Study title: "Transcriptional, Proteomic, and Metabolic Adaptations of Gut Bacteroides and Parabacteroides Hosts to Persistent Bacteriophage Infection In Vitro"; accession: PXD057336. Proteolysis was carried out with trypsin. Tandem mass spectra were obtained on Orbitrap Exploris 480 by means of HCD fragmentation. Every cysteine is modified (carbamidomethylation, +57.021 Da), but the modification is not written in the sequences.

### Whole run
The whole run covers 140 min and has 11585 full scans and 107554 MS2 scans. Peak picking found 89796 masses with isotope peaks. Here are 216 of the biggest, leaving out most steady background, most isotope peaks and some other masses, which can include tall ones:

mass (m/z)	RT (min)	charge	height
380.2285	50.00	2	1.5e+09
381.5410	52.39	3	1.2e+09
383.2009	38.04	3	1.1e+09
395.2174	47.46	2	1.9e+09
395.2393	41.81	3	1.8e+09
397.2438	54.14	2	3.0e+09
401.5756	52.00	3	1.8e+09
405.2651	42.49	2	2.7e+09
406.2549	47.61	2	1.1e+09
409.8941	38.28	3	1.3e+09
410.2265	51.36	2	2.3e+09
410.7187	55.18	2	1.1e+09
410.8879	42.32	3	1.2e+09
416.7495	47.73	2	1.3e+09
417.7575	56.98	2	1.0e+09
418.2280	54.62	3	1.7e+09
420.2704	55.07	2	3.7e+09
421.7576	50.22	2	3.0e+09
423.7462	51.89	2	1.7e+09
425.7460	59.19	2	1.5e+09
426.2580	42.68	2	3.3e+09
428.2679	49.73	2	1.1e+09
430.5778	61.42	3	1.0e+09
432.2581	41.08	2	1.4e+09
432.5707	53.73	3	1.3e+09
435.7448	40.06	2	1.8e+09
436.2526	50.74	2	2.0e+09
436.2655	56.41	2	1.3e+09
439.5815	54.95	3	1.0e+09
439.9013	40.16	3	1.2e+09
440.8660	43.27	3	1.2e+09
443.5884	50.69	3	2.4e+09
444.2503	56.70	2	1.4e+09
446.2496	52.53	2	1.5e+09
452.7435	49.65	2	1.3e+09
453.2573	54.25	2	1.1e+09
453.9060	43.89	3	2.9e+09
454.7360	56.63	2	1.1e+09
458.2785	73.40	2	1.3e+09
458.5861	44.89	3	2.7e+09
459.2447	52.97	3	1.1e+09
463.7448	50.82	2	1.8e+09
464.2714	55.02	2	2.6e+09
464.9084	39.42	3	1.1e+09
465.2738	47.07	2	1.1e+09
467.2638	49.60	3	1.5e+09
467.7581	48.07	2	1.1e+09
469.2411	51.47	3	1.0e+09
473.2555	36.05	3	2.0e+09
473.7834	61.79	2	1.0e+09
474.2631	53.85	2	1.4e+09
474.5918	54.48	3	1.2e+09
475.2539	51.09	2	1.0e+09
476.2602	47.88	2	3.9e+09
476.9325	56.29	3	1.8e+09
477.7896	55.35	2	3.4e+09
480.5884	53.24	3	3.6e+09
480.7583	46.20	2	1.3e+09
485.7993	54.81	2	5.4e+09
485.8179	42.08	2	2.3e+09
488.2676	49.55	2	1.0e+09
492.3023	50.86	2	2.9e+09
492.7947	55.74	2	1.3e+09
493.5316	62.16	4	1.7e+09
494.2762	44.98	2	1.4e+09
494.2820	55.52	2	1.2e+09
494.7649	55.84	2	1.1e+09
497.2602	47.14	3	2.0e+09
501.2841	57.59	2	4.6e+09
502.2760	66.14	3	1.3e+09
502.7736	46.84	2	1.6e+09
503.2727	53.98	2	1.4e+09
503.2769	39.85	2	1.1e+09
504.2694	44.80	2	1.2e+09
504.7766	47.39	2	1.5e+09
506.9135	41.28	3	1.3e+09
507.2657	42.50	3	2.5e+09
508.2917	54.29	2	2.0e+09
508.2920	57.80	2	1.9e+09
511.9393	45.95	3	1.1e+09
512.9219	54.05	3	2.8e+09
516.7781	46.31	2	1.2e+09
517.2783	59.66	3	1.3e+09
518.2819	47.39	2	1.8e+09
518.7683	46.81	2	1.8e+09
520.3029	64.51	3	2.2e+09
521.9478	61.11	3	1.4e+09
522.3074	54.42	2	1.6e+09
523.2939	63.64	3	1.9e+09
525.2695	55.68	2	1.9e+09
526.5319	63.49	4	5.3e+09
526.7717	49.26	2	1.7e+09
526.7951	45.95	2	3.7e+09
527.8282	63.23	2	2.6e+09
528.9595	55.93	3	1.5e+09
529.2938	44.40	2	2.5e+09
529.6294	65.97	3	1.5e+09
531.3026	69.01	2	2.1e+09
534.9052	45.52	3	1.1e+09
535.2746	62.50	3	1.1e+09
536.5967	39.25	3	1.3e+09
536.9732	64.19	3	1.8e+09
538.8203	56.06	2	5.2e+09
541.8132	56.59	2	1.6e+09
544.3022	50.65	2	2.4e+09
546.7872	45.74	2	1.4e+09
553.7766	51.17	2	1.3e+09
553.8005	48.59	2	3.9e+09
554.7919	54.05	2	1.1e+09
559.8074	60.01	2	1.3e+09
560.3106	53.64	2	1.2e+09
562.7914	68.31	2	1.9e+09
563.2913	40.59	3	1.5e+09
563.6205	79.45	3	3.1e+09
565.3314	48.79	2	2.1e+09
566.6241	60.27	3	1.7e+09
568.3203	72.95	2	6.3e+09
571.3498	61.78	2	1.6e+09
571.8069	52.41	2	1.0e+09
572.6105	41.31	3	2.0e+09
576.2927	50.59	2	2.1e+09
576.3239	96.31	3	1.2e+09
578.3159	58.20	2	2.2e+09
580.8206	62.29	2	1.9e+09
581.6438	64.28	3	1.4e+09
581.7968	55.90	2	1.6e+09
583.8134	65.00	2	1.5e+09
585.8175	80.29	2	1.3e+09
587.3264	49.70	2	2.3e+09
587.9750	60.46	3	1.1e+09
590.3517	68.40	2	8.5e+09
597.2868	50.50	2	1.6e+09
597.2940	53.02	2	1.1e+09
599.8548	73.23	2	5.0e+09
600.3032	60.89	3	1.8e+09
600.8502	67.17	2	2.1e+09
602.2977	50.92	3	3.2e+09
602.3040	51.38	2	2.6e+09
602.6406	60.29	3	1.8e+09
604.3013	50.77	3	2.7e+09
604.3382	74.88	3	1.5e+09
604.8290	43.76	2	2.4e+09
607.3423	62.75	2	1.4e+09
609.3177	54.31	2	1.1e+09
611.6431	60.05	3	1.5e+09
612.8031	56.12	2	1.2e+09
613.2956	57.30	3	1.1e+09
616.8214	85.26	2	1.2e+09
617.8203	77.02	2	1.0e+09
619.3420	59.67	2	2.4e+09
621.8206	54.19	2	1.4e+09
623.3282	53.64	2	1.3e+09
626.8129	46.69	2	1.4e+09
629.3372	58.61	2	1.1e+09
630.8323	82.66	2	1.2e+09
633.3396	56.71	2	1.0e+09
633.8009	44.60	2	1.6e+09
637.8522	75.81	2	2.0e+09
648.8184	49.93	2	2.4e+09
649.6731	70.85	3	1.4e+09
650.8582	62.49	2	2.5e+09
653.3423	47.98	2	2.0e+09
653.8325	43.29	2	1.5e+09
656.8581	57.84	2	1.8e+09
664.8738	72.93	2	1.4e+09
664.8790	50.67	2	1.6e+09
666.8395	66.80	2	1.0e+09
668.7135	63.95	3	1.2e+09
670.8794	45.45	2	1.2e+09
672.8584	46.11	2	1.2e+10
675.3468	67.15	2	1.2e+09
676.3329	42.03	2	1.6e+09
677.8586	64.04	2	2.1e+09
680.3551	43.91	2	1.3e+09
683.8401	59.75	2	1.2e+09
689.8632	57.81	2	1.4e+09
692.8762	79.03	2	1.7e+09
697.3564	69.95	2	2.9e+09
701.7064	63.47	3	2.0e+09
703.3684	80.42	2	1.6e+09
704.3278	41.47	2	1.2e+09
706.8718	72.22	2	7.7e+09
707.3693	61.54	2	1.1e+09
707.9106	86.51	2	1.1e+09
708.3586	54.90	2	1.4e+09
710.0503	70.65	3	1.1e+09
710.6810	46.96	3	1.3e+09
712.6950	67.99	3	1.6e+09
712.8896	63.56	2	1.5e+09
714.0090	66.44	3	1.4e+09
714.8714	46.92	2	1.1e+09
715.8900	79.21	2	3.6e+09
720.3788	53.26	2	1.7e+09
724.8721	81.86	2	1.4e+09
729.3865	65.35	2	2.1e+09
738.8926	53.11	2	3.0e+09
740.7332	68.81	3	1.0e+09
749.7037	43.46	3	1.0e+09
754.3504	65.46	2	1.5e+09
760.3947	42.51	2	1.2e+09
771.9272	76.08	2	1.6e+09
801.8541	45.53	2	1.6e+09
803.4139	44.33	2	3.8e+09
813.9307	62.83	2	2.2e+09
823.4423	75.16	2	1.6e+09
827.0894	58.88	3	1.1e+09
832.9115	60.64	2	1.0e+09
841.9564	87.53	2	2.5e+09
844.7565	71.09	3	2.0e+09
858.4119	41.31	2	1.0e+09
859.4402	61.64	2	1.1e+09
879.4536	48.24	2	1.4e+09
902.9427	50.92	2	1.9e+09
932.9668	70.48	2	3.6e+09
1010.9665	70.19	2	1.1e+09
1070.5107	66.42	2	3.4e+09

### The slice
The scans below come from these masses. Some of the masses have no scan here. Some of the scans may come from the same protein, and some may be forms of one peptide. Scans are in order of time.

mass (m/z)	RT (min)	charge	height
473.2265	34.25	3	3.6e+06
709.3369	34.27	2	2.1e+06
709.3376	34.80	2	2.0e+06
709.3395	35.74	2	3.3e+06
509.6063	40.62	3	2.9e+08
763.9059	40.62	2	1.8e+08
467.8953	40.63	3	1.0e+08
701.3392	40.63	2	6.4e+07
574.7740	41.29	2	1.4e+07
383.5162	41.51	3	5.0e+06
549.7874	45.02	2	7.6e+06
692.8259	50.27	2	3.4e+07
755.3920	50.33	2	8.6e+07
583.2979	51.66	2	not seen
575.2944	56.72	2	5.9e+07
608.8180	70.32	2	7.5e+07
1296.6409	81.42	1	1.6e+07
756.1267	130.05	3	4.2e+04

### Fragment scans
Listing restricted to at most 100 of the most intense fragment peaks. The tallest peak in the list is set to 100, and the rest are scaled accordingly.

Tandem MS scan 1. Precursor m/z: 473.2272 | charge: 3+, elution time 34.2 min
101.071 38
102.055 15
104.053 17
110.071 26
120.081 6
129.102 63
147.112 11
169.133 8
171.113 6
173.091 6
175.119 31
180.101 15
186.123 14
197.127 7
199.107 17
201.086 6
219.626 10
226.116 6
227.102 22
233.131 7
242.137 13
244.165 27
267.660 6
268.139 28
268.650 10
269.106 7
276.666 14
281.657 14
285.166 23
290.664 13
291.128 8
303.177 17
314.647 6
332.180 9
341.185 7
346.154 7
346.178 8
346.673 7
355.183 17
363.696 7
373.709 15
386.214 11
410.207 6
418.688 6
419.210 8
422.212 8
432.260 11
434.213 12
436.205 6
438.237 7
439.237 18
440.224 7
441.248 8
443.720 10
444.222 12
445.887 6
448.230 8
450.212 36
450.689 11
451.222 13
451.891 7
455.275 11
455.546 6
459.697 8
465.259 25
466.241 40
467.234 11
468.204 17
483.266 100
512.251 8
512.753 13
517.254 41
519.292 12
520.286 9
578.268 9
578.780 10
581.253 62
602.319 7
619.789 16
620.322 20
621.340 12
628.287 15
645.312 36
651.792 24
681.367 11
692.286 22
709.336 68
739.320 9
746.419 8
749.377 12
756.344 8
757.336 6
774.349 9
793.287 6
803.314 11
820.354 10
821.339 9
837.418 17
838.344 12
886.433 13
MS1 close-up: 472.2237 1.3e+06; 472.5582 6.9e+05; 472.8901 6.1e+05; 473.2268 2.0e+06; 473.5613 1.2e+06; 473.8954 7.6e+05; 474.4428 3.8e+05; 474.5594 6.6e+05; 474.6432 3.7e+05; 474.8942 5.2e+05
Ranking:
1) QRPTPEQMM(ox)QR [0.85]
2) QRPTPEQM(ox)MQR [0.10]
Fragment matches, taking the likeliest candidate: 101.071: a1+, 102.055: imm E, 104.053: imm M, 171.113: int(PT-CO), 175.119: y1+, 199.107: int(PT), 227.102: int(PE), 233.131: b4-H2O++, 242.137: b4++, 268.139: b2-NH3+, 281.657: b5-H2O++, 285.166: b2+, 290.664: b5++, 291.128: y4++, 303.177: y2+, 346.154: y8+++, 346.178: b6-H2O++, 346.673: b6-NH3++, 355.183: b6++, 386.214: y3-CH4SO+, 410.207: b7-H2O++, 419.210: b7++, 436.205: y7-CH4SO++, 450.212: y3+, 451.891: p-CH4SO+++, 455.275: a4+, 459.697: y7-NH3++, 465.259: b4-H2O+, 466.241: b4-NH3+, 468.204: y7++, 483.266: b4+, 517.254: y4-CH4SO+, 581.253: y4+, 645.312: y10++, 692.286: y5-NH3+, 709.336: p++, 774.349: y6-CH4SO+, 837.418: b7+, 838.344: y6+

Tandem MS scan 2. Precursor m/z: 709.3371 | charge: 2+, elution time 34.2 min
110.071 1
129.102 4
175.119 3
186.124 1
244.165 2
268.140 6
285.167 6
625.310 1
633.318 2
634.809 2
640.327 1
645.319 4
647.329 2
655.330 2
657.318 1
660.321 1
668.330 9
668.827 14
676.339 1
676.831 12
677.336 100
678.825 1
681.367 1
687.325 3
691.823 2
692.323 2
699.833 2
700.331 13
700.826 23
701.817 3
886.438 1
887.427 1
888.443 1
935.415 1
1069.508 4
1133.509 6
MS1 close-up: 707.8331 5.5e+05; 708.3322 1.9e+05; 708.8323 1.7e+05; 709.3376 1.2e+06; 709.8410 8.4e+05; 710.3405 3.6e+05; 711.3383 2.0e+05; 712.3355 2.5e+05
Ranking:
1) QRPTPEQMM(ox)QR [0.45]
2) QRPTPEQM(ox)MQR [0.45]
Fragment matches, taking the likeliest candidate: 175.119: y1+, 268.140: b2-NH3+, 285.167: b2+, 645.319: y5-CH4SO+, 677.336: p-CH4SO++, 700.331: p-H2O++, 700.826: p-NH3++, 935.415: y7+, 1069.508: y9-CH4SO+, 1133.509: y9+

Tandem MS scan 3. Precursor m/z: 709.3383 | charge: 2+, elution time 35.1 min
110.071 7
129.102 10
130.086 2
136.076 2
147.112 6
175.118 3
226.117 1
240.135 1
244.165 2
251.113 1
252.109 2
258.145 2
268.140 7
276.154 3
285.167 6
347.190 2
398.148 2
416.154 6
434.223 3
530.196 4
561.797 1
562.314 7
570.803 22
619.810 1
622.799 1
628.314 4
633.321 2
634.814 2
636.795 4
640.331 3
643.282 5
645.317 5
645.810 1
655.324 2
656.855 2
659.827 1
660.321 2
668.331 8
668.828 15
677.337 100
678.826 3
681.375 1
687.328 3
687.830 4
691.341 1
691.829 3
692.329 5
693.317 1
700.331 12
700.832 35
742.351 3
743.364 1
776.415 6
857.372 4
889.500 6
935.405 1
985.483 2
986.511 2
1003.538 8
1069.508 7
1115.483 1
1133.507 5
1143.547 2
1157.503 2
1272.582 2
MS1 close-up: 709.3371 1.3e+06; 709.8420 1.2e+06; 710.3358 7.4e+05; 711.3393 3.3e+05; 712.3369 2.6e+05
The same neutral mass as scan 1, in a different charge state. A modification may sit on another residue here, which would move the fragments between the two sites. Recurring here: that scan's b2+, y1+ and y10++.
Ranking:
1) QRPTPEQM(ox)MQR [0.80]
2) QRPTPEQMM(ox)QR [0.15]
Fragment matches, taking the likeliest candidate: 175.118: y1+, 268.140: b2-NH3+, 285.167: b2+, 434.223: y3+, 562.314: b5-H2O+, 636.795: y10-NH3++, 645.317: y10++, 677.337: p-CH4SO++, 691.341: b6-H2O+, 692.329: b6-NH3+, 700.331: p-H2O++, 700.832: p-NH3++, 935.405: y7+, 1069.508: y9-CH4SO+, 1115.483: b9+, 1133.507: y9+, 1272.582: y10-NH3+

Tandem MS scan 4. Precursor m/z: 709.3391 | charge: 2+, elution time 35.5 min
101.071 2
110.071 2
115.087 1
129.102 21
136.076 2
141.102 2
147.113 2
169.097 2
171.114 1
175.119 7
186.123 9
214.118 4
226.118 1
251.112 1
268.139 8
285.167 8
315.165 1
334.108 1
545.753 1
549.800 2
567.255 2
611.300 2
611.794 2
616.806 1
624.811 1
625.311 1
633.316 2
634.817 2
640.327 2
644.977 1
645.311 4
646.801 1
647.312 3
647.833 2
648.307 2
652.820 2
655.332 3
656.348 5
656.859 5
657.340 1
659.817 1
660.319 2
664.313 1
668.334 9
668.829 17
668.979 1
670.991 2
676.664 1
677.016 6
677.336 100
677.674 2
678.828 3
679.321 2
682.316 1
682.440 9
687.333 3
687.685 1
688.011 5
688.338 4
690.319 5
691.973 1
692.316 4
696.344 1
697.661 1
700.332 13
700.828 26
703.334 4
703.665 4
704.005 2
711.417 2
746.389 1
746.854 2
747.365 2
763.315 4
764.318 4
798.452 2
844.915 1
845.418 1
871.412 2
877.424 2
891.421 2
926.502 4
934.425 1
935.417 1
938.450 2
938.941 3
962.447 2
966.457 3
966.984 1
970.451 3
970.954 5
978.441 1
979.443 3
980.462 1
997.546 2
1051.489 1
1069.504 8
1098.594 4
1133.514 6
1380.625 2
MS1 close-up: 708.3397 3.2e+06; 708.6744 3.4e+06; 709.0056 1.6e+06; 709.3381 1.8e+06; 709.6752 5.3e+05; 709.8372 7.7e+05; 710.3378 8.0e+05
The same neutral mass as scan 1, at another charge. A modification may sit on another residue here, which would move the fragments between the two sites. The peaks in common include that scan's b2+, y1+ and y10++.
Ranking:
1) QRPTPEQM(ox)MQR [0.60]
2) QRPTPEQMM(ox)QR [0.30]
Fragment matches, taking the likeliest candidate: 101.071: a1+, 175.119: y1+, 268.139: b2-NH3+, 285.167: b2+, 567.255: y9++, 645.311: y10++, 677.336: p-CH4SO++, 700.332: p-H2O++, 700.828: p-NH3++, 871.412: y7-CH4SO+, 935.417: y7+, 966.457: b8-H2O+, 1133.514: y9+

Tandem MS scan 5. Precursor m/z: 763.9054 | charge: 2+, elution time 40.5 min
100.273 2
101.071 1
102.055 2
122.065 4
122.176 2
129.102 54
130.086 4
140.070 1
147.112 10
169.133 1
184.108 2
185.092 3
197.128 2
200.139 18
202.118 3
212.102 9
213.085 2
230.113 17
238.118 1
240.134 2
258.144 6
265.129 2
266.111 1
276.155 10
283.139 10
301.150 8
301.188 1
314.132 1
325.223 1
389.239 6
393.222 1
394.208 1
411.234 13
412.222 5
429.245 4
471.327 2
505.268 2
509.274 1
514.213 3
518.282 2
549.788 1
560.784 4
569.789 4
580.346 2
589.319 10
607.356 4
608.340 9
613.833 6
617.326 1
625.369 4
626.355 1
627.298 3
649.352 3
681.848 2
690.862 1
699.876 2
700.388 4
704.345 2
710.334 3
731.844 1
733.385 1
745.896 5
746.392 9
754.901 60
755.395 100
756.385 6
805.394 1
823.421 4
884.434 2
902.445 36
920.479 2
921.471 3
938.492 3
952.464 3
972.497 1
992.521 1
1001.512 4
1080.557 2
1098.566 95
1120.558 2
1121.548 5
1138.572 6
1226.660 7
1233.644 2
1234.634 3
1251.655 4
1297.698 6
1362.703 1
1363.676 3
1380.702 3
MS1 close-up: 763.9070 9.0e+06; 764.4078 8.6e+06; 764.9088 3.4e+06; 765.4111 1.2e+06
Ranking:
1) QTAKPVPTDAEIEK [0.99]
Fragment matches: 101.071: a1+, 102.055: imm E, 129.102: y1-H2O+, 130.086: y1-NH3+, 147.112: y1+, 169.133: int(PV-CO), 197.128: int(PV), 200.139: int(AK), 202.118: a2+, 212.102: b2-H2O+, 213.085: b2-NH3+, 230.113: b2+, 258.144: y2-H2O+, 276.155: y2+, 283.139: b3-H2O+, 301.150: b3+, 301.188: int(TAK), 314.132: int(PTD), 325.223: int(KPV), 389.239: y3+, 411.234: b4-H2O+, 412.222: b4-NH3+, 429.245: b4+, 505.268: b10++, 509.274: b5-NH3+, 514.213: int(PTDAE), 518.282: y4+, 549.788: y10++, 560.784: b11-H2O++, 569.789: b11++, 589.319: y5+, 607.356: b6-H2O+, 608.340: b6-NH3+, 613.833: y11++, 617.326: b12-H2O++, 625.369: b6+, 627.298: int(PTDAEI), 649.352: y12++, 681.848: b13-H2O++, 699.876: y13++, 704.345: y6+, 754.901: p-H2O++, 755.395: p-NH3++, 805.394: y7+, 884.434: y8-H2O+, 902.445: y8+, 920.479: b9-H2O+, 921.471: b9-NH3+, 938.492: b9+, 1001.512: y9+, 1080.557: y10-H2O+, 1098.566: y10+, 1120.558: b11-H2O+, 1121.548: b11-NH3+, 1138.572: b11+, 1226.660: y11+, 1233.644: b12-H2O+, 1234.634: b12-NH3+, 1251.655: b12+, 1297.698: y12+, 1363.676: b13-NH3+, 1380.702: b13+

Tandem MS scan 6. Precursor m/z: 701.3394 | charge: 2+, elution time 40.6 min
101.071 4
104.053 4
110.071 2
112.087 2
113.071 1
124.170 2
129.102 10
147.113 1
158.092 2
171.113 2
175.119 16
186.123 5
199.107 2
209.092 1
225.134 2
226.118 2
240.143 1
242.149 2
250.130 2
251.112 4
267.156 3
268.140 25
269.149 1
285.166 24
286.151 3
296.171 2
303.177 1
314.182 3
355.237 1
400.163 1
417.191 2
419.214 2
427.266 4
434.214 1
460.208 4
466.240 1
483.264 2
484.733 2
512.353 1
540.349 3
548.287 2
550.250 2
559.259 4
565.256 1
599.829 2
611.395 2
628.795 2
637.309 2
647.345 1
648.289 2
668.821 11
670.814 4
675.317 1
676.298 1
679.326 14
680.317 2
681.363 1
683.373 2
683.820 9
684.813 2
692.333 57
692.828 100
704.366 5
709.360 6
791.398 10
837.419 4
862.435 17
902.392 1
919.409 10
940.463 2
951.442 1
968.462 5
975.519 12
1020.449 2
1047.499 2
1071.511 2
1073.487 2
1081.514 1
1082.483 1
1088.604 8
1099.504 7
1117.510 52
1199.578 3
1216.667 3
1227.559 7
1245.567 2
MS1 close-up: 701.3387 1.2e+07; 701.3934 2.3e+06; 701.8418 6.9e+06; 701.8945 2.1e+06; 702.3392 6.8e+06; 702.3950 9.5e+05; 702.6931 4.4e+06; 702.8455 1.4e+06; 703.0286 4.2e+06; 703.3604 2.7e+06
Compared with scan 1, this peptide measures about 16.00 Da lighter. The peaks in common include scan 1's b2+, b4+, b7+, b7++, y1+ and y2+. Shifted by that mass, divided by the ion's charge: that scan's y3+ to 434.214, y4+ to 565.256, y7++ to 460.208, y10++ to 637.309.
Ranking:
1) QRPTPEQMMQR [0.99]
Fragment matches: 101.071: a1+, 104.053: imm M, 112.087: imm R-NH3, 158.092: y1-NH3+, 171.113: int(PT-CO), 175.119: y1+, 199.107: int(PT), 267.156: b2-H2O+, 268.140: b2-NH3+, 285.166: b2+, 286.151: y2-NH3+, 303.177: y2+, 417.191: y3-NH3+, 419.214: b7++, 434.214: y3+, 460.208: y7++, 466.240: b4-NH3+, 483.264: b4+, 484.733: b8++, 550.250: b9++, 559.259: y9++, 565.256: y4+, 628.795: y10-NH3++, 637.309: y10++, 681.363: a6+, 692.333: p-H2O++, 692.828: p-NH3++, 709.360: b6+, 837.419: b7+, 919.409: y7+, 940.463: a8+, 968.462: b8+, 1020.449: y8+, 1071.511: a9+, 1099.504: b9+, 1117.510: y9+, 1227.559: b10+
Another precursor seems to contribute: GKQLLASGVGQTSR, 2+, precursor 701.39. Ions: 186.123: b2+, 314.182: b3+, 427.266: b4+, 540.349: b5+, 647.345: y6+, 704.366: y7+, 791.398: y8+, 862.435: y9+, 975.519: y10+, 1088.604: y11+, 1216.667: y12+

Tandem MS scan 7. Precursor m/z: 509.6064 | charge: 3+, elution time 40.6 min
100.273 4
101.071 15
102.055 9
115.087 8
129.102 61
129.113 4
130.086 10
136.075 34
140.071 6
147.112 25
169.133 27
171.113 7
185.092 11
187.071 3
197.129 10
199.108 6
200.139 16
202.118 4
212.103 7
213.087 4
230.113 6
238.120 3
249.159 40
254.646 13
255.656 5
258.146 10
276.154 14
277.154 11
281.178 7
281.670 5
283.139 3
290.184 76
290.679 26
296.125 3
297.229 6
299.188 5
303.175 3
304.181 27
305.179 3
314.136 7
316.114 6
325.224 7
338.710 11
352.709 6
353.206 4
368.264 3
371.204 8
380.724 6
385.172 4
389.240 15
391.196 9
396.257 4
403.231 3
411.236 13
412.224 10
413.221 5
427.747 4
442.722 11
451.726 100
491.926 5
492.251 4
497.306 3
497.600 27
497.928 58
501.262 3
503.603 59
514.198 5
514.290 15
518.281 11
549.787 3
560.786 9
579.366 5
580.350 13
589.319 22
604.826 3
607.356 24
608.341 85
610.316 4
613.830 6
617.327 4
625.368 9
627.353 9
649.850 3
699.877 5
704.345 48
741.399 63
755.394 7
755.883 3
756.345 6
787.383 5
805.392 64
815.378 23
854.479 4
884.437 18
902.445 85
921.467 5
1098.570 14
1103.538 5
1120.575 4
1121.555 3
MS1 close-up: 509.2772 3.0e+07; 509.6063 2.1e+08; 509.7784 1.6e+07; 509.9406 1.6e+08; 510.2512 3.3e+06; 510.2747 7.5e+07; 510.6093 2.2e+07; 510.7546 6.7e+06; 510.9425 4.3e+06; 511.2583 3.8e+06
The same neutral mass as scan 5, in a different charge state and at about the same time. Shared peaks include that scan's y5+, y6+, y7+, y8+, y10+, y10++, y11++ and y13++.
Ranking:
1) QTAKPVPTDAEIEK [0.99]
Fragment matches: 101.071: a1+, 102.055: imm E, 129.102: y1-H2O+, 130.086: y1-NH3+, 147.112: y1+, 169.133: int(PV-CO), 171.113: int(PT-CO), 187.071: int(DA), 197.129: int(PV), 199.108: int(PT), 200.139: int(AK), 202.118: a2+, 212.103: b2-H2O+, 213.087: b2-NH3+, 230.113: b2+, 254.646: b5-H2O++, 258.146: y2-H2O+, 276.154: y2+, 283.139: b3-H2O+, 296.125: int(PTD-H2O), 304.181: b6-H2O++, 314.136: int(PTD), 316.114: int(DAE), 325.224: int(KPV), 352.709: b7-H2O++, 385.172: int(PTDA), 389.240: y3+, 396.257: int(AKPV), 403.231: b8-H2O++, 411.236: b4-H2O+, 442.722: y8-H2O++, 451.726: y8++, 492.251: y9-H2O++, 501.262: y9++, 503.603: p-H2O+++, 518.281: y4+, 549.787: y10++, 560.786: b11-H2O++, 589.319: y5+, 604.826: y11-H2O++, 607.356: b6-H2O+, 608.341: b6-NH3+, 613.830: y11++, 617.327: b12-H2O++, 625.368: b6+, 699.877: y13++, 704.345: y6+, 787.383: y7-H2O+, 805.392: y7+, 884.437: y8-H2O+, 902.445: y8+, 921.467: b9-NH3+, 1098.570: y10+, 1121.555: b11-NH3+

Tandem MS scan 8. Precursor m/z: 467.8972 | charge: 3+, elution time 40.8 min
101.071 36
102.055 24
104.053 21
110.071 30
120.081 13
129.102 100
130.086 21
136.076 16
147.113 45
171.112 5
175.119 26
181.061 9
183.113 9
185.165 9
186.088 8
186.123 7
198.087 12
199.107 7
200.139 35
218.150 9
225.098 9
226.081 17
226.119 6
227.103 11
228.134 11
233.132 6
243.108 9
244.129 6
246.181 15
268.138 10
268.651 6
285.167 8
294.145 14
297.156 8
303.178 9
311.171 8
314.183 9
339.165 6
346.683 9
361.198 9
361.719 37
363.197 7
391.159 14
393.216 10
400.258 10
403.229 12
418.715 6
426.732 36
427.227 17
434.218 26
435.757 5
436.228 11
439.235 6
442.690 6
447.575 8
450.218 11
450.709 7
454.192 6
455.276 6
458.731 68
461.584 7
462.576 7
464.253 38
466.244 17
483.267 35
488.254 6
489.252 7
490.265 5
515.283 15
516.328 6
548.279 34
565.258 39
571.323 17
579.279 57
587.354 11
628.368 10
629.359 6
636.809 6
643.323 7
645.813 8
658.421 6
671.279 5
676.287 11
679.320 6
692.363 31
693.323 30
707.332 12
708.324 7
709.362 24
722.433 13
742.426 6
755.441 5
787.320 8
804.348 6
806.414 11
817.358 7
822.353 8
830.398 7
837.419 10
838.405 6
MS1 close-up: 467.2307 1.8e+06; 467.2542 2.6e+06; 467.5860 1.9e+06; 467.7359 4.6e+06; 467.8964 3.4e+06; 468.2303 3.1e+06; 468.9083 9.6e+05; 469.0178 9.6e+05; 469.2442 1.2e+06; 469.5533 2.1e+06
The same neutral mass as scan 6, in a different charge state and at about the same time. Recurring here: that scan's b2+, b4+, b6+, b7+, y1+, y2+, y3+ and y4+.
Ranking:
1) QRPTPEQMMQR [0.99]
Fragment matches: 101.071: a1+, 102.055: imm E, 104.053: imm M, 175.119: y1+, 233.132: b4-H2O++, 268.138: b2-NH3+, 285.167: b2+, 303.178: y2+, 434.218: y3+, 455.276: a4+, 466.244: b4-NH3+, 483.267: b4+, 565.258: y4+, 676.287: y5-NH3+, 693.323: y5+, 709.362: b6+, 804.348: y6-H2O+, 822.353: y6+, 837.419: b7+
Another precursor seems to contribute: QNLDAM(ox)VK, 2+, precursor 467.74. Ions: 147.113: y1+, 243.108: b2+, 246.181: y2+, 393.216: y3+, 464.253: y4+, 579.279: y5+, 692.363: y6+

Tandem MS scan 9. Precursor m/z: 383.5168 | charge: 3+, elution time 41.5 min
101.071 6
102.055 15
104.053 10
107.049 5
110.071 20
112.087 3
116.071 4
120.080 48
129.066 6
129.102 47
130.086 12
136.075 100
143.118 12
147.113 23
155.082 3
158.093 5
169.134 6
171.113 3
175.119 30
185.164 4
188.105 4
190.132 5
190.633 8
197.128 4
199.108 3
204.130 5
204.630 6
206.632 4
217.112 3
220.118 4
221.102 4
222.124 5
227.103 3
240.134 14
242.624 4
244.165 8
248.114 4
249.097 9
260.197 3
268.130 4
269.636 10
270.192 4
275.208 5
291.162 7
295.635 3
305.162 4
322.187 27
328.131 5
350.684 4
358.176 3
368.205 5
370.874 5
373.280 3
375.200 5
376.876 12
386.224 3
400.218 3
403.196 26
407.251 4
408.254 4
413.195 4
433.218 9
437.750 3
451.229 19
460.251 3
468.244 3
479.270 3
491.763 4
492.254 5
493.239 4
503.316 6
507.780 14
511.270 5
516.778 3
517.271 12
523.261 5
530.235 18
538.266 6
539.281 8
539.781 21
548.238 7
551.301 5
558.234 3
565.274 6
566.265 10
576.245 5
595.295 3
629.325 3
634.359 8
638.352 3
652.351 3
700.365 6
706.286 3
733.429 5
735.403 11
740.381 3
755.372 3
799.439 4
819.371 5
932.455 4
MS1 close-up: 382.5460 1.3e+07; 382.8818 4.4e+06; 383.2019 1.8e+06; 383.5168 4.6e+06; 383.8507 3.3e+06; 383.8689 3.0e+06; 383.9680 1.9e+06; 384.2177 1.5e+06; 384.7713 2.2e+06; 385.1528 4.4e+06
Ranking:
1) EKYYNEFR [0.99]
Fragment matches: 102.055: a1+, 112.087: imm R-NH3, 120.080: imm F, 136.075: imm Y, 158.093: y1-NH3+, 175.119: y1+, 217.112: y3-H2O++, 240.134: b2-H2O+, 305.162: y2-NH3+, 322.187: y2+, 403.196: b3-H2O+, 433.218: y3-H2O+, 451.229: y3+, 548.238: y4-NH3+, 565.274: y4+, 566.265: b4-H2O+

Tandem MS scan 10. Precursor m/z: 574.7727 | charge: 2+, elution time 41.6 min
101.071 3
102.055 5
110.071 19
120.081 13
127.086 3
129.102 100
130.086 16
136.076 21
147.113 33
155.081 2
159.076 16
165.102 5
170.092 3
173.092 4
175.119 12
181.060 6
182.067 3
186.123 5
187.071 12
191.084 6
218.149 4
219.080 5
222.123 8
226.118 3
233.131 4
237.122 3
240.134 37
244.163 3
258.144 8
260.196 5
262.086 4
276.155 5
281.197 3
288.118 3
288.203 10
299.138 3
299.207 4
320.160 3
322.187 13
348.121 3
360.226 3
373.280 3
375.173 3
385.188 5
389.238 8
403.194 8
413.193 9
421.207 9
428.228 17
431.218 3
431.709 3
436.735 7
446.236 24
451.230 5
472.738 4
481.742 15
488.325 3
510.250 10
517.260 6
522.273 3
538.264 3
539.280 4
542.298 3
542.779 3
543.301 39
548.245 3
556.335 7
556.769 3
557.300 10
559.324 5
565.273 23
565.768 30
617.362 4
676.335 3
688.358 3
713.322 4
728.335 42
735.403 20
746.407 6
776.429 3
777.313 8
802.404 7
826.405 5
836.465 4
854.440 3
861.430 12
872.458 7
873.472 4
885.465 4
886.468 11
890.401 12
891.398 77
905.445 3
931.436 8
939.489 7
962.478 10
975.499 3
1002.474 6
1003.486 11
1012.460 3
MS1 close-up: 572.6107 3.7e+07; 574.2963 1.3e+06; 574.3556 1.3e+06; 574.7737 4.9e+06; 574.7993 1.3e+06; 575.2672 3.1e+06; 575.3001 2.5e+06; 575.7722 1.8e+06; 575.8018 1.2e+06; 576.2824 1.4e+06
Same neutral mass as scan 9, in a different charge state and at about the same time. The peaks in common include that scan's y1+, y2+, y3+ and y4+.
Ranking:
1) EKYYNEFR [0.99]
Fragment matches: 102.055: a1+, 120.081: imm F, 136.076: imm Y, 175.119: y1+, 240.134: b2-H2O+, 258.144: b2+, 322.187: y2+, 403.194: b3-H2O+, 421.207: b3+, 451.230: y3+, 510.250: y7++, 548.245: y4-NH3+, 565.273: y4+, 565.768: p-H2O++, 728.335: y5+, 891.398: y6+, 1002.474: y7-NH3+

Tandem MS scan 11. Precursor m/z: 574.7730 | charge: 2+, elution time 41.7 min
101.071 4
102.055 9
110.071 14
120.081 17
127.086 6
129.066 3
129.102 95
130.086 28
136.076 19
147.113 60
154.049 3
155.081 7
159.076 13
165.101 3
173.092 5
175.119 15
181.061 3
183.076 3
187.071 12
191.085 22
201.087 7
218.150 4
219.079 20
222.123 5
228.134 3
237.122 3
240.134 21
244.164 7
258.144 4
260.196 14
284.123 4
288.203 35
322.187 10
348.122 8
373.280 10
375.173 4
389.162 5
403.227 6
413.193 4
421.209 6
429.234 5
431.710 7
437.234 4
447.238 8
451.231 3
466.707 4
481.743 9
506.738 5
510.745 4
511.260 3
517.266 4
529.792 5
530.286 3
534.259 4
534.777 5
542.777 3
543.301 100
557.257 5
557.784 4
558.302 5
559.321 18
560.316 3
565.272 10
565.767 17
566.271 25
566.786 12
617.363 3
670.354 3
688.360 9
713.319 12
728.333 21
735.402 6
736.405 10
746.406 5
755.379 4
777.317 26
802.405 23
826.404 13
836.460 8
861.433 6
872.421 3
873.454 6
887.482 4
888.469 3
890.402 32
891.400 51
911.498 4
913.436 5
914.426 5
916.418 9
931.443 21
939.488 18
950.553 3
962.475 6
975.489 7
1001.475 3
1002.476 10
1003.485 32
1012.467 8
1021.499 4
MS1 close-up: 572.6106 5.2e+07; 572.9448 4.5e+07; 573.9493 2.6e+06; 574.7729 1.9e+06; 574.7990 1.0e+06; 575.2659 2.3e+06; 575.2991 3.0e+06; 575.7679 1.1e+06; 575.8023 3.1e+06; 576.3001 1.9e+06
The same precursor as scan 10 and at about the same time. Shared peaks include scan 10's b2+, b3+, y1+, y2+, y3+, y4+, y5+ and y6+.
Ranking:
1) EKYYNEFR [0.98]
Fragment matches: 102.055: a1+, 120.081: imm F, 136.076: imm Y, 175.119: y1+, 240.134: b2-H2O+, 258.144: b2+, 284.123: b4-NH3++, 322.187: y2+, 421.209: b3+, 451.231: y3+, 565.272: y4+, 565.767: p-H2O++, 728.333: y5+, 891.400: y6+, 1001.475: y7-H2O+, 1002.476: y7-NH3+

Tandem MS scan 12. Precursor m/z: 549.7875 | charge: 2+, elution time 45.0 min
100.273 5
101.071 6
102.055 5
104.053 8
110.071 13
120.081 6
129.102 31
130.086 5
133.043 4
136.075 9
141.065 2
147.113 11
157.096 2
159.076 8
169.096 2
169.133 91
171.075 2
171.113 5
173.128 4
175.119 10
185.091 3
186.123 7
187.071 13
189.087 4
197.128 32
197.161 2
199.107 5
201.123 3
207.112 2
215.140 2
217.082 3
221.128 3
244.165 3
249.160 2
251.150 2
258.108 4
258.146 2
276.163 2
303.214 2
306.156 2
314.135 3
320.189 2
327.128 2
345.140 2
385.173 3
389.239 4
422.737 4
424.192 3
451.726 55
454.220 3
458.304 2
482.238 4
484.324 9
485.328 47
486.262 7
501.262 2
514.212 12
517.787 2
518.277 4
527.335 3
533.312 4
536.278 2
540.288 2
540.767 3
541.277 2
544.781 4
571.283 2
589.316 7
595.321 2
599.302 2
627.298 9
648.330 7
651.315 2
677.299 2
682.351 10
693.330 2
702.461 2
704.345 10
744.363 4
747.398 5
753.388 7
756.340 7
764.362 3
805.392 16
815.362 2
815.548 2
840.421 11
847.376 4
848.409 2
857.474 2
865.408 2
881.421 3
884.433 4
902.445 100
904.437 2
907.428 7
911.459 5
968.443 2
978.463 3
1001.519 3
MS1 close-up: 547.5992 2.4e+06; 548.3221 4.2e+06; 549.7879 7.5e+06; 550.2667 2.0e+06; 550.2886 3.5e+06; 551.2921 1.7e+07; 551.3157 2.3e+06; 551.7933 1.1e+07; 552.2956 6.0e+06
Compared with scan 5, this peptide measures about 428.24 Da lighter. The peaks in common include scan 5's y1+, y3+, y4+, y5+, y6+, y7+, y8+ and y9+. Shifted by that mass: that scan's b6+ to 197.128 (b2+ here).
Ranking:
1) PVPTDAEIEK [0.99]
Fragment matches: 102.055: imm E, 129.102: y1-H2O+, 130.086: y1-NH3+, 147.113: y1+, 159.076: int(DA-CO), 169.133: a2+, 171.113: int(PT-CO), 187.071: int(DA), 189.087: int(TD-CO), 197.128: b2+, 199.107: int(PT), 217.082: int(TD), 258.146: y2-H2O+, 314.135: int(PTD), 385.173: int(PTDA), 389.239: y3+, 451.726: y8++, 501.262: y9++, 514.212: int(PTDAE), 518.277: y4+, 541.277: p-NH3++, 589.316: y5+, 627.298: int(PTDAEI), 704.345: y6+, 805.392: y7+, 884.433: y8-H2O+, 902.445: y8+, 1001.519: y9+

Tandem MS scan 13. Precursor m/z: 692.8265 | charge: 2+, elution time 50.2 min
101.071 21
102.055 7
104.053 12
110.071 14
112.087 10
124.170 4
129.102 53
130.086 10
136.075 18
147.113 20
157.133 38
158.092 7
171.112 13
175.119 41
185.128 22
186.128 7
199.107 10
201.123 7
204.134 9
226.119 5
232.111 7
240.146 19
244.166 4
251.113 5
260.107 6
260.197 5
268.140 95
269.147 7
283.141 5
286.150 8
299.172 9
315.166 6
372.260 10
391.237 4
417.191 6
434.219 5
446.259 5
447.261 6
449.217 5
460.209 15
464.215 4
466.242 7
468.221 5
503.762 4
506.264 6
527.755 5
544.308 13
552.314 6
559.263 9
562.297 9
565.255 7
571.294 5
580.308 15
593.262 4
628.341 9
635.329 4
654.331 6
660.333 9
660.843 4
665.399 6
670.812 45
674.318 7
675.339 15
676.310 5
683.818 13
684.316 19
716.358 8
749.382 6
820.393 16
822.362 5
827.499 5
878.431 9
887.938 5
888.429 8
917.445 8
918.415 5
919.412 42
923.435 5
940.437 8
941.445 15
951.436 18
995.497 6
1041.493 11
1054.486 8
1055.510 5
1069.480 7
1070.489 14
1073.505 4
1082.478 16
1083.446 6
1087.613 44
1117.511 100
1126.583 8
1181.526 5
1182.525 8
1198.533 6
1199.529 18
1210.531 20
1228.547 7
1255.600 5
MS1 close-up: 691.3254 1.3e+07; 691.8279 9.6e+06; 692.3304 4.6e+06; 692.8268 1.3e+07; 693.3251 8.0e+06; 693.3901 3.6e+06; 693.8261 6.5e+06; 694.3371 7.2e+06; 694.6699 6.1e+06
Relative to scan 6, the neutral mass is about 17.03 Da lighter. Recurring here: that scan's y1+, y3+, y4+, y7+, y7++, y9+ and y9++. Moved by the same mass: that scan's b2+ to 268.140, b4+ to 466.242, b7+ to 820.393, b8+ to 951.436, b9+ to 1082.478.
Ranking:
1) (pyro)-QRPTPEQMMQR [0.99]
Fragment matches: 101.071: imm Q, 102.055: imm E, 104.053: imm M, 112.087: imm R-NH3, 158.092: y1-NH3+, 175.119: y1+, 240.146: a2+, 251.113: b2-NH3+, 268.140: b2+, 286.150: y2-NH3+, 417.191: y3-NH3+, 434.219: y3+, 449.217: b4-NH3+, 460.209: y7++, 466.242: b4+, 559.263: y9++, 565.255: y4+, 674.318: b6-H2O+, 683.818: p-H2O++, 684.316: p-NH3++, 820.393: b7+, 822.362: y6+, 919.412: y7+, 923.435: a8+, 951.436: b8+, 1054.486: a9+, 1082.478: b9+, 1117.511: y9+, 1210.531: b10+, 1255.600: y10-H2O+
Another precursor seems to contribute: IGQPYIQVDPKK, 2+, precursor 693.39. Ions: 147.113: y1+, 171.112: b2+, 299.172: b3+, 372.260: y3+, 827.499: y7+, 1087.613: y9+

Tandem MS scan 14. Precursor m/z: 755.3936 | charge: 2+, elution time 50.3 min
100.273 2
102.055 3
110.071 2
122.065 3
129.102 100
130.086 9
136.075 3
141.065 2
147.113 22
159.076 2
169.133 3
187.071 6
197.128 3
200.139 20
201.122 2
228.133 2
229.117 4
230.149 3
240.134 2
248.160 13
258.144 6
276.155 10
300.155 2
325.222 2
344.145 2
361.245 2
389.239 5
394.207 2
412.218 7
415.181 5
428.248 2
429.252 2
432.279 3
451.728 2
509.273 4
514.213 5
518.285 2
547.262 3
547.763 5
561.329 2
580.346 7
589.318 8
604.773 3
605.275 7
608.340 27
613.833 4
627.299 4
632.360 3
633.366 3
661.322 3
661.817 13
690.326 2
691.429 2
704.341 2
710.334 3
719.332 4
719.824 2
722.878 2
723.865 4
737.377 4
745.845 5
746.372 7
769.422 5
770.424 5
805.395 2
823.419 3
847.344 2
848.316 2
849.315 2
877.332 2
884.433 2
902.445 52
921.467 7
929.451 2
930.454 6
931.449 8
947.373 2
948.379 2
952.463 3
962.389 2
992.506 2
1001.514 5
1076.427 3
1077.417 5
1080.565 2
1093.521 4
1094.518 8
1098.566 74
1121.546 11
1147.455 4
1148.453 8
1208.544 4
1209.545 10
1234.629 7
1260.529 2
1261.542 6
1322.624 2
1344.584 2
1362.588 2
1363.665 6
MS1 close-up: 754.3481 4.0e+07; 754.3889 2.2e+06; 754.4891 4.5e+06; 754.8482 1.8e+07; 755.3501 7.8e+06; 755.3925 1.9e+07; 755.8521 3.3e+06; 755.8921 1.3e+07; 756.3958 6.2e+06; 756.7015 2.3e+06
Relative to scan 5, the neutral mass is about 17.02 Da lighter. Recurring here: scan 5's y4+, y5+, y6+, y7+, y8+, y9+, y10+ and y11++. Shifted by that mass: that scan's b4+ to 412.218, b6+ to 608.340, b9+ to 921.467, b11+ to 1121.546, b12+ to 1234.629.
Ranking:
1) (pyro)-QTAKPVPTDAEIEK [0.99]
Fragment matches: 102.055: imm E, 129.102: y1-H2O+, 130.086: y1-NH3+, 147.113: y1+, 169.133: int(PV-CO), 197.128: int(PV), 200.139: int(AK), 258.144: y2-H2O+, 276.155: y2+, 325.222: int(KPV), 389.239: y3+, 394.207: b4-H2O+, 412.218: b4+, 451.728: y8++, 509.273: b5+, 514.213: int(PTDAE), 518.285: y4+, 580.346: a6+, 589.318: y5+, 608.340: b6+, 613.833: y11++, 627.299: int(PTDAEI), 704.341: y6+, 805.395: y7+, 884.433: y8-H2O+, 902.445: y8+, 921.467: b9+, 992.506: b10+, 1001.514: y9+, 1080.565: y10-H2O+, 1098.566: y10+, 1121.546: b11+, 1234.629: b12+, 1363.665: b13+
Another precursor seems to contribute: ADIDYCHAEALTK, 2+, precursor 753.84. Ions: 187.071: b2+, 248.160: y2+, 300.155: b3+, 361.245: y3+, 415.181: b4+, 432.279: y4+, 632.360: y6+, 769.422: y7+, 929.451: y8+

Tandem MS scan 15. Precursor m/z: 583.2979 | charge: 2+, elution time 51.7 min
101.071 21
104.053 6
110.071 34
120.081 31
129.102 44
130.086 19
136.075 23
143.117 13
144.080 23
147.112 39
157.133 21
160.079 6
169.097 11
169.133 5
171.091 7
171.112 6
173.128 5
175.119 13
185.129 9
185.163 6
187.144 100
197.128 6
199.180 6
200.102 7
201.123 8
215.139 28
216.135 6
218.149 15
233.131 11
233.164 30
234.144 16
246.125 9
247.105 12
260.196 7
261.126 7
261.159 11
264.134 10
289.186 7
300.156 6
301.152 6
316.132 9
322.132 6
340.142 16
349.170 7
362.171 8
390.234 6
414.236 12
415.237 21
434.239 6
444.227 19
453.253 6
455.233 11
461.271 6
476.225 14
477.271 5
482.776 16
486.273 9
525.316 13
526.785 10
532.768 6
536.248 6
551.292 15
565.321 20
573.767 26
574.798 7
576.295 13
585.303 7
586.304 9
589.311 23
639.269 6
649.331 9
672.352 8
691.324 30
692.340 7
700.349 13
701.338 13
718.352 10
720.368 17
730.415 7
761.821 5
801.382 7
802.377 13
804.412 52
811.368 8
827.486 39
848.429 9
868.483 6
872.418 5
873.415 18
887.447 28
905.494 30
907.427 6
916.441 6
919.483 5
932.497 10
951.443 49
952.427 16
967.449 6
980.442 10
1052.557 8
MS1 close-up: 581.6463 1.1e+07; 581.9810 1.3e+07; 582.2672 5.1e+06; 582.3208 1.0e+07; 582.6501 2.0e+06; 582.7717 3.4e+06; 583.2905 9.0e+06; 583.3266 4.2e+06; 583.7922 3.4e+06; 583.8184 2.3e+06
Ranking:
1) TLM(ox)LDDATAAK [0.90]
Fragment matches: 104.053: imm M, 129.102: y1-H2O+, 130.086: y1-NH3+, 147.112: y1+, 187.144: a2+, 197.128: b2-H2O+, 201.123: y2-NH3+, 215.139: b2+, 218.149: y2+, 289.186: y3+, 362.171: b3+, 390.234: y4+, 444.227: y9-CH4SO++, 461.271: y5+, 476.225: y9++, 532.768: y10++, 551.292: p-CH4SO++, 576.295: y6+, 691.324: y7+, 804.412: y8+, 887.447: y9-CH4SO+, 951.443: y9+

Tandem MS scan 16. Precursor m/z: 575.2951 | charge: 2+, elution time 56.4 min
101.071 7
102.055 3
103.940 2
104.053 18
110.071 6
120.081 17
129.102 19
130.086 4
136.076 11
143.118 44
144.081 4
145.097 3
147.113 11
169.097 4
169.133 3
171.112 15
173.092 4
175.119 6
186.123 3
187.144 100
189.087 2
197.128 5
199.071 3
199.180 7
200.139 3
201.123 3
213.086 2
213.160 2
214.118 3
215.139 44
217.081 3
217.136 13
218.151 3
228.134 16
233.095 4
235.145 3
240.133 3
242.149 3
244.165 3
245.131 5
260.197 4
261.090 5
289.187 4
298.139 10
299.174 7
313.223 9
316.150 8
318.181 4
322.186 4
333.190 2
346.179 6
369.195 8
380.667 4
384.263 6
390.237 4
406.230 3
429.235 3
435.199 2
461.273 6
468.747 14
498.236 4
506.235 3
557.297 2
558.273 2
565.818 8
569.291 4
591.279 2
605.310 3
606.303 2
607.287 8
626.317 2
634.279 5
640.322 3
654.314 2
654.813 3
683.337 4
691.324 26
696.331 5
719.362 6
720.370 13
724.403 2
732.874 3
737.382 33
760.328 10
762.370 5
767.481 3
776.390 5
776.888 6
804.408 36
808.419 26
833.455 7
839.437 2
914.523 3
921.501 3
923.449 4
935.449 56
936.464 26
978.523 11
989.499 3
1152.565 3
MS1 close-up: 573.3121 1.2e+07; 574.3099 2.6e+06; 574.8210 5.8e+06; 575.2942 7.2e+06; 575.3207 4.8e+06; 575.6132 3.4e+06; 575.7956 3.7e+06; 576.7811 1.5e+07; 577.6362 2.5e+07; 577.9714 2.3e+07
Compared with scan 15, the neutral mass is about 16.01 Da lighter. Recurring here: that scan's b2+, y1+, y2+, y3+, y4+, y5+, y7+ and y8+. Shifted by that mass: that scan's y9+ to 935.449.
Ranking:
1) TLMLDDATAAK [0.99]
Fragment matches: 104.053: imm M, 129.102: y1-H2O+, 130.086: y1-NH3+, 147.113: y1+, 187.144: a2+, 197.128: b2-H2O+, 200.139: y2-H2O+, 201.123: y2-NH3+, 215.139: b2+, 218.151: y2+, 289.187: y3+, 318.181: a3+, 346.179: b3+, 390.237: y4+, 461.273: y5+, 691.324: y7+, 804.408: y8+, 935.449: y9+
Another precursor seems to contribute: DTVILTAGCAK, 2+, precursor 574.80. Ions: 217.081: b2+, 316.150: b3+, 429.235: b4+, 435.199: y4+, 506.235: y5+, 607.287: y6+, 720.370: y7+, 833.455: y8+

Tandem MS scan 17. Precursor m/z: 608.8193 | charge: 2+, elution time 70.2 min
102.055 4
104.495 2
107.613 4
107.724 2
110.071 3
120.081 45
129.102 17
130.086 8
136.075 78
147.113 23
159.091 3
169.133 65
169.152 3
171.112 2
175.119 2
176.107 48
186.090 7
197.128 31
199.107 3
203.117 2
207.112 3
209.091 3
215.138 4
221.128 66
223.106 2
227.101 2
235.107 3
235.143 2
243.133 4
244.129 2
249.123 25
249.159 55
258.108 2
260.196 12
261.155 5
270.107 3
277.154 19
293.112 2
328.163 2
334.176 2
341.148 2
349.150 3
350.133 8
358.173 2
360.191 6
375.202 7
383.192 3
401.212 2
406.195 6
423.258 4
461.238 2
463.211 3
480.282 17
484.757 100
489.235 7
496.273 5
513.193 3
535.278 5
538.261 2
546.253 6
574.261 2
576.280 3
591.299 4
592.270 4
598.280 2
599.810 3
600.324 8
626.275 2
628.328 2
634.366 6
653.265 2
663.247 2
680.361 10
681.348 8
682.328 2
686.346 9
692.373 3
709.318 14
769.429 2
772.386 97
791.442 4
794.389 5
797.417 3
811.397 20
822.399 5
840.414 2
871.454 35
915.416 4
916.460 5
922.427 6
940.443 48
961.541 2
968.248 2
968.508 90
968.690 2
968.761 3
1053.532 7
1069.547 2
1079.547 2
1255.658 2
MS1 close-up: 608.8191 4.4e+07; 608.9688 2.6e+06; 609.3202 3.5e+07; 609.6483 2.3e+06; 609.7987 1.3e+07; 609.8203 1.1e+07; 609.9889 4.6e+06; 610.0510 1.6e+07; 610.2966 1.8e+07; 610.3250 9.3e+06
Ranking:
1) FTPVYEGYLK [0.90]
Fragment matches: 102.055: imm E, 120.081: imm F, 129.102: y1-H2O+, 130.086: y1-NH3+, 136.075: imm Y, 147.113: y1+, 169.133: int(PV-CO), 171.112: int(TP-CO), 197.128: int(PV), 199.107: int(TP), 221.128: a2+, 249.123: b2+, 249.159: int(YL-CO), 260.196: y2+, 277.154: int(YL), 293.112: int(YE), 328.163: b3-H2O+, 334.176: int(GYL), 350.133: int(YEG), 360.191: int(PVY), 423.258: y3+, 461.238: int(TPVY), 480.282: y4+, 484.757: y8++, 489.235: int(PVYE), 513.193: int(YEGY), 535.278: y9++, 546.253: int(PVYEG), 599.810: p-H2O++, 709.318: int(PVYEGY), 772.386: y6+, 871.454: y7+, 968.508: y8+, 1069.547: y9+
Another precursor seems to contribute: HLGVLNYLNDPSTPER, 3+, precursor 608.98. Ions: 175.119: y1+, 401.212: y3+, 634.366: b6+, 686.346: y6+, 915.416: y8+

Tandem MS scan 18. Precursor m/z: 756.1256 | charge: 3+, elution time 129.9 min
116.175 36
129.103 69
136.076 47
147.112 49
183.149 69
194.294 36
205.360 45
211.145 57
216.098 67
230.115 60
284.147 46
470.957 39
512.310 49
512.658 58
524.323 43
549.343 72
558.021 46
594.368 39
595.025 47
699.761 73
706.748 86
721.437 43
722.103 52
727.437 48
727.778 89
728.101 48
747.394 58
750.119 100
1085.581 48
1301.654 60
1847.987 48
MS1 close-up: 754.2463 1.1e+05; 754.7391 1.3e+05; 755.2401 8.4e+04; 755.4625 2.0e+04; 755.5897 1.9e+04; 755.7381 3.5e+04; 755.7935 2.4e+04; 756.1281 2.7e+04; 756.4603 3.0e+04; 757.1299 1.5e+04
Ranking: no confident match

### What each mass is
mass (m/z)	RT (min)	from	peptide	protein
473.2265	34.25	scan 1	QRPTPEQMM(ox)QR (site uncertain)	DUF4890 domain-containing protein (A0A6N2V195)
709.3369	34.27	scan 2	QRPTPEQMM(ox)QR (site uncertain)	DUF4890 domain-containing protein (A0A6N2V195)
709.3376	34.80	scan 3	QRPTPEQM(ox)MQR (site uncertain)	DUF4890 domain-containing protein (A0A6N2V195)
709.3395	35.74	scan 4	QRPTPEQM(ox)MQR (site uncertain)	DUF4890 domain-containing protein (A0A6N2V195)
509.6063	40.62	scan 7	QTAKPVPTDAEIEK	DUF4890 domain-containing protein (A0A6N2V195)
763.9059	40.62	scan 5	QTAKPVPTDAEIEK	DUF4890 domain-containing protein (A0A6N2V195)
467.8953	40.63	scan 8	QRPTPEQMMQR	DUF4890 domain-containing protein (A0A6N2V195)
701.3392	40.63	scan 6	QRPTPEQMMQR	DUF4890 domain-containing protein (A0A6N2V195)
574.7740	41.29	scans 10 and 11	EKYYNEFR	DUF4890 domain-containing protein (A0A6N2V195)
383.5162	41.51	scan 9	EKYYNEFR	DUF4890 domain-containing protein (A0A6N2V195)
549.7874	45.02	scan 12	PVPTDAEIEK	DUF4890 domain-containing protein (A0A6N2V195)
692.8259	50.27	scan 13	(pyro)-QRPTPEQMMQR	DUF4890 domain-containing protein (A0A6N2V195)
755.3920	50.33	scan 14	(pyro)-QTAKPVPTDAEIEK	DUF4890 domain-containing protein (A0A6N2V195)
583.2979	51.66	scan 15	TLM(ox)LDDATAAK	DUF4890 domain-containing protein (A0A6N2V195)
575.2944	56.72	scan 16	TLMLDDATAAK	DUF4890 domain-containing protein (A0A6N2V195)
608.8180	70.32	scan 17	FTPVYEGYLK	DUF4890 domain-containing protein (A0A6N2V195)
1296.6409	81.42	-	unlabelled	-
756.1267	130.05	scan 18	unlabelled	-

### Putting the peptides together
- Scans 1, 2, 3, 4, 5, 6, 7, 8, 9, 10, 11, 12, 13, 14, 15, 16 and 17: 6 peptides of DUF4890 domain-containing protein (BILFYP9_02388, A0A6N2V195, Bacteroides intestinalis). These scans cover residues 32-42, 50-70, 93-106 and 123-130 of its 180 residues.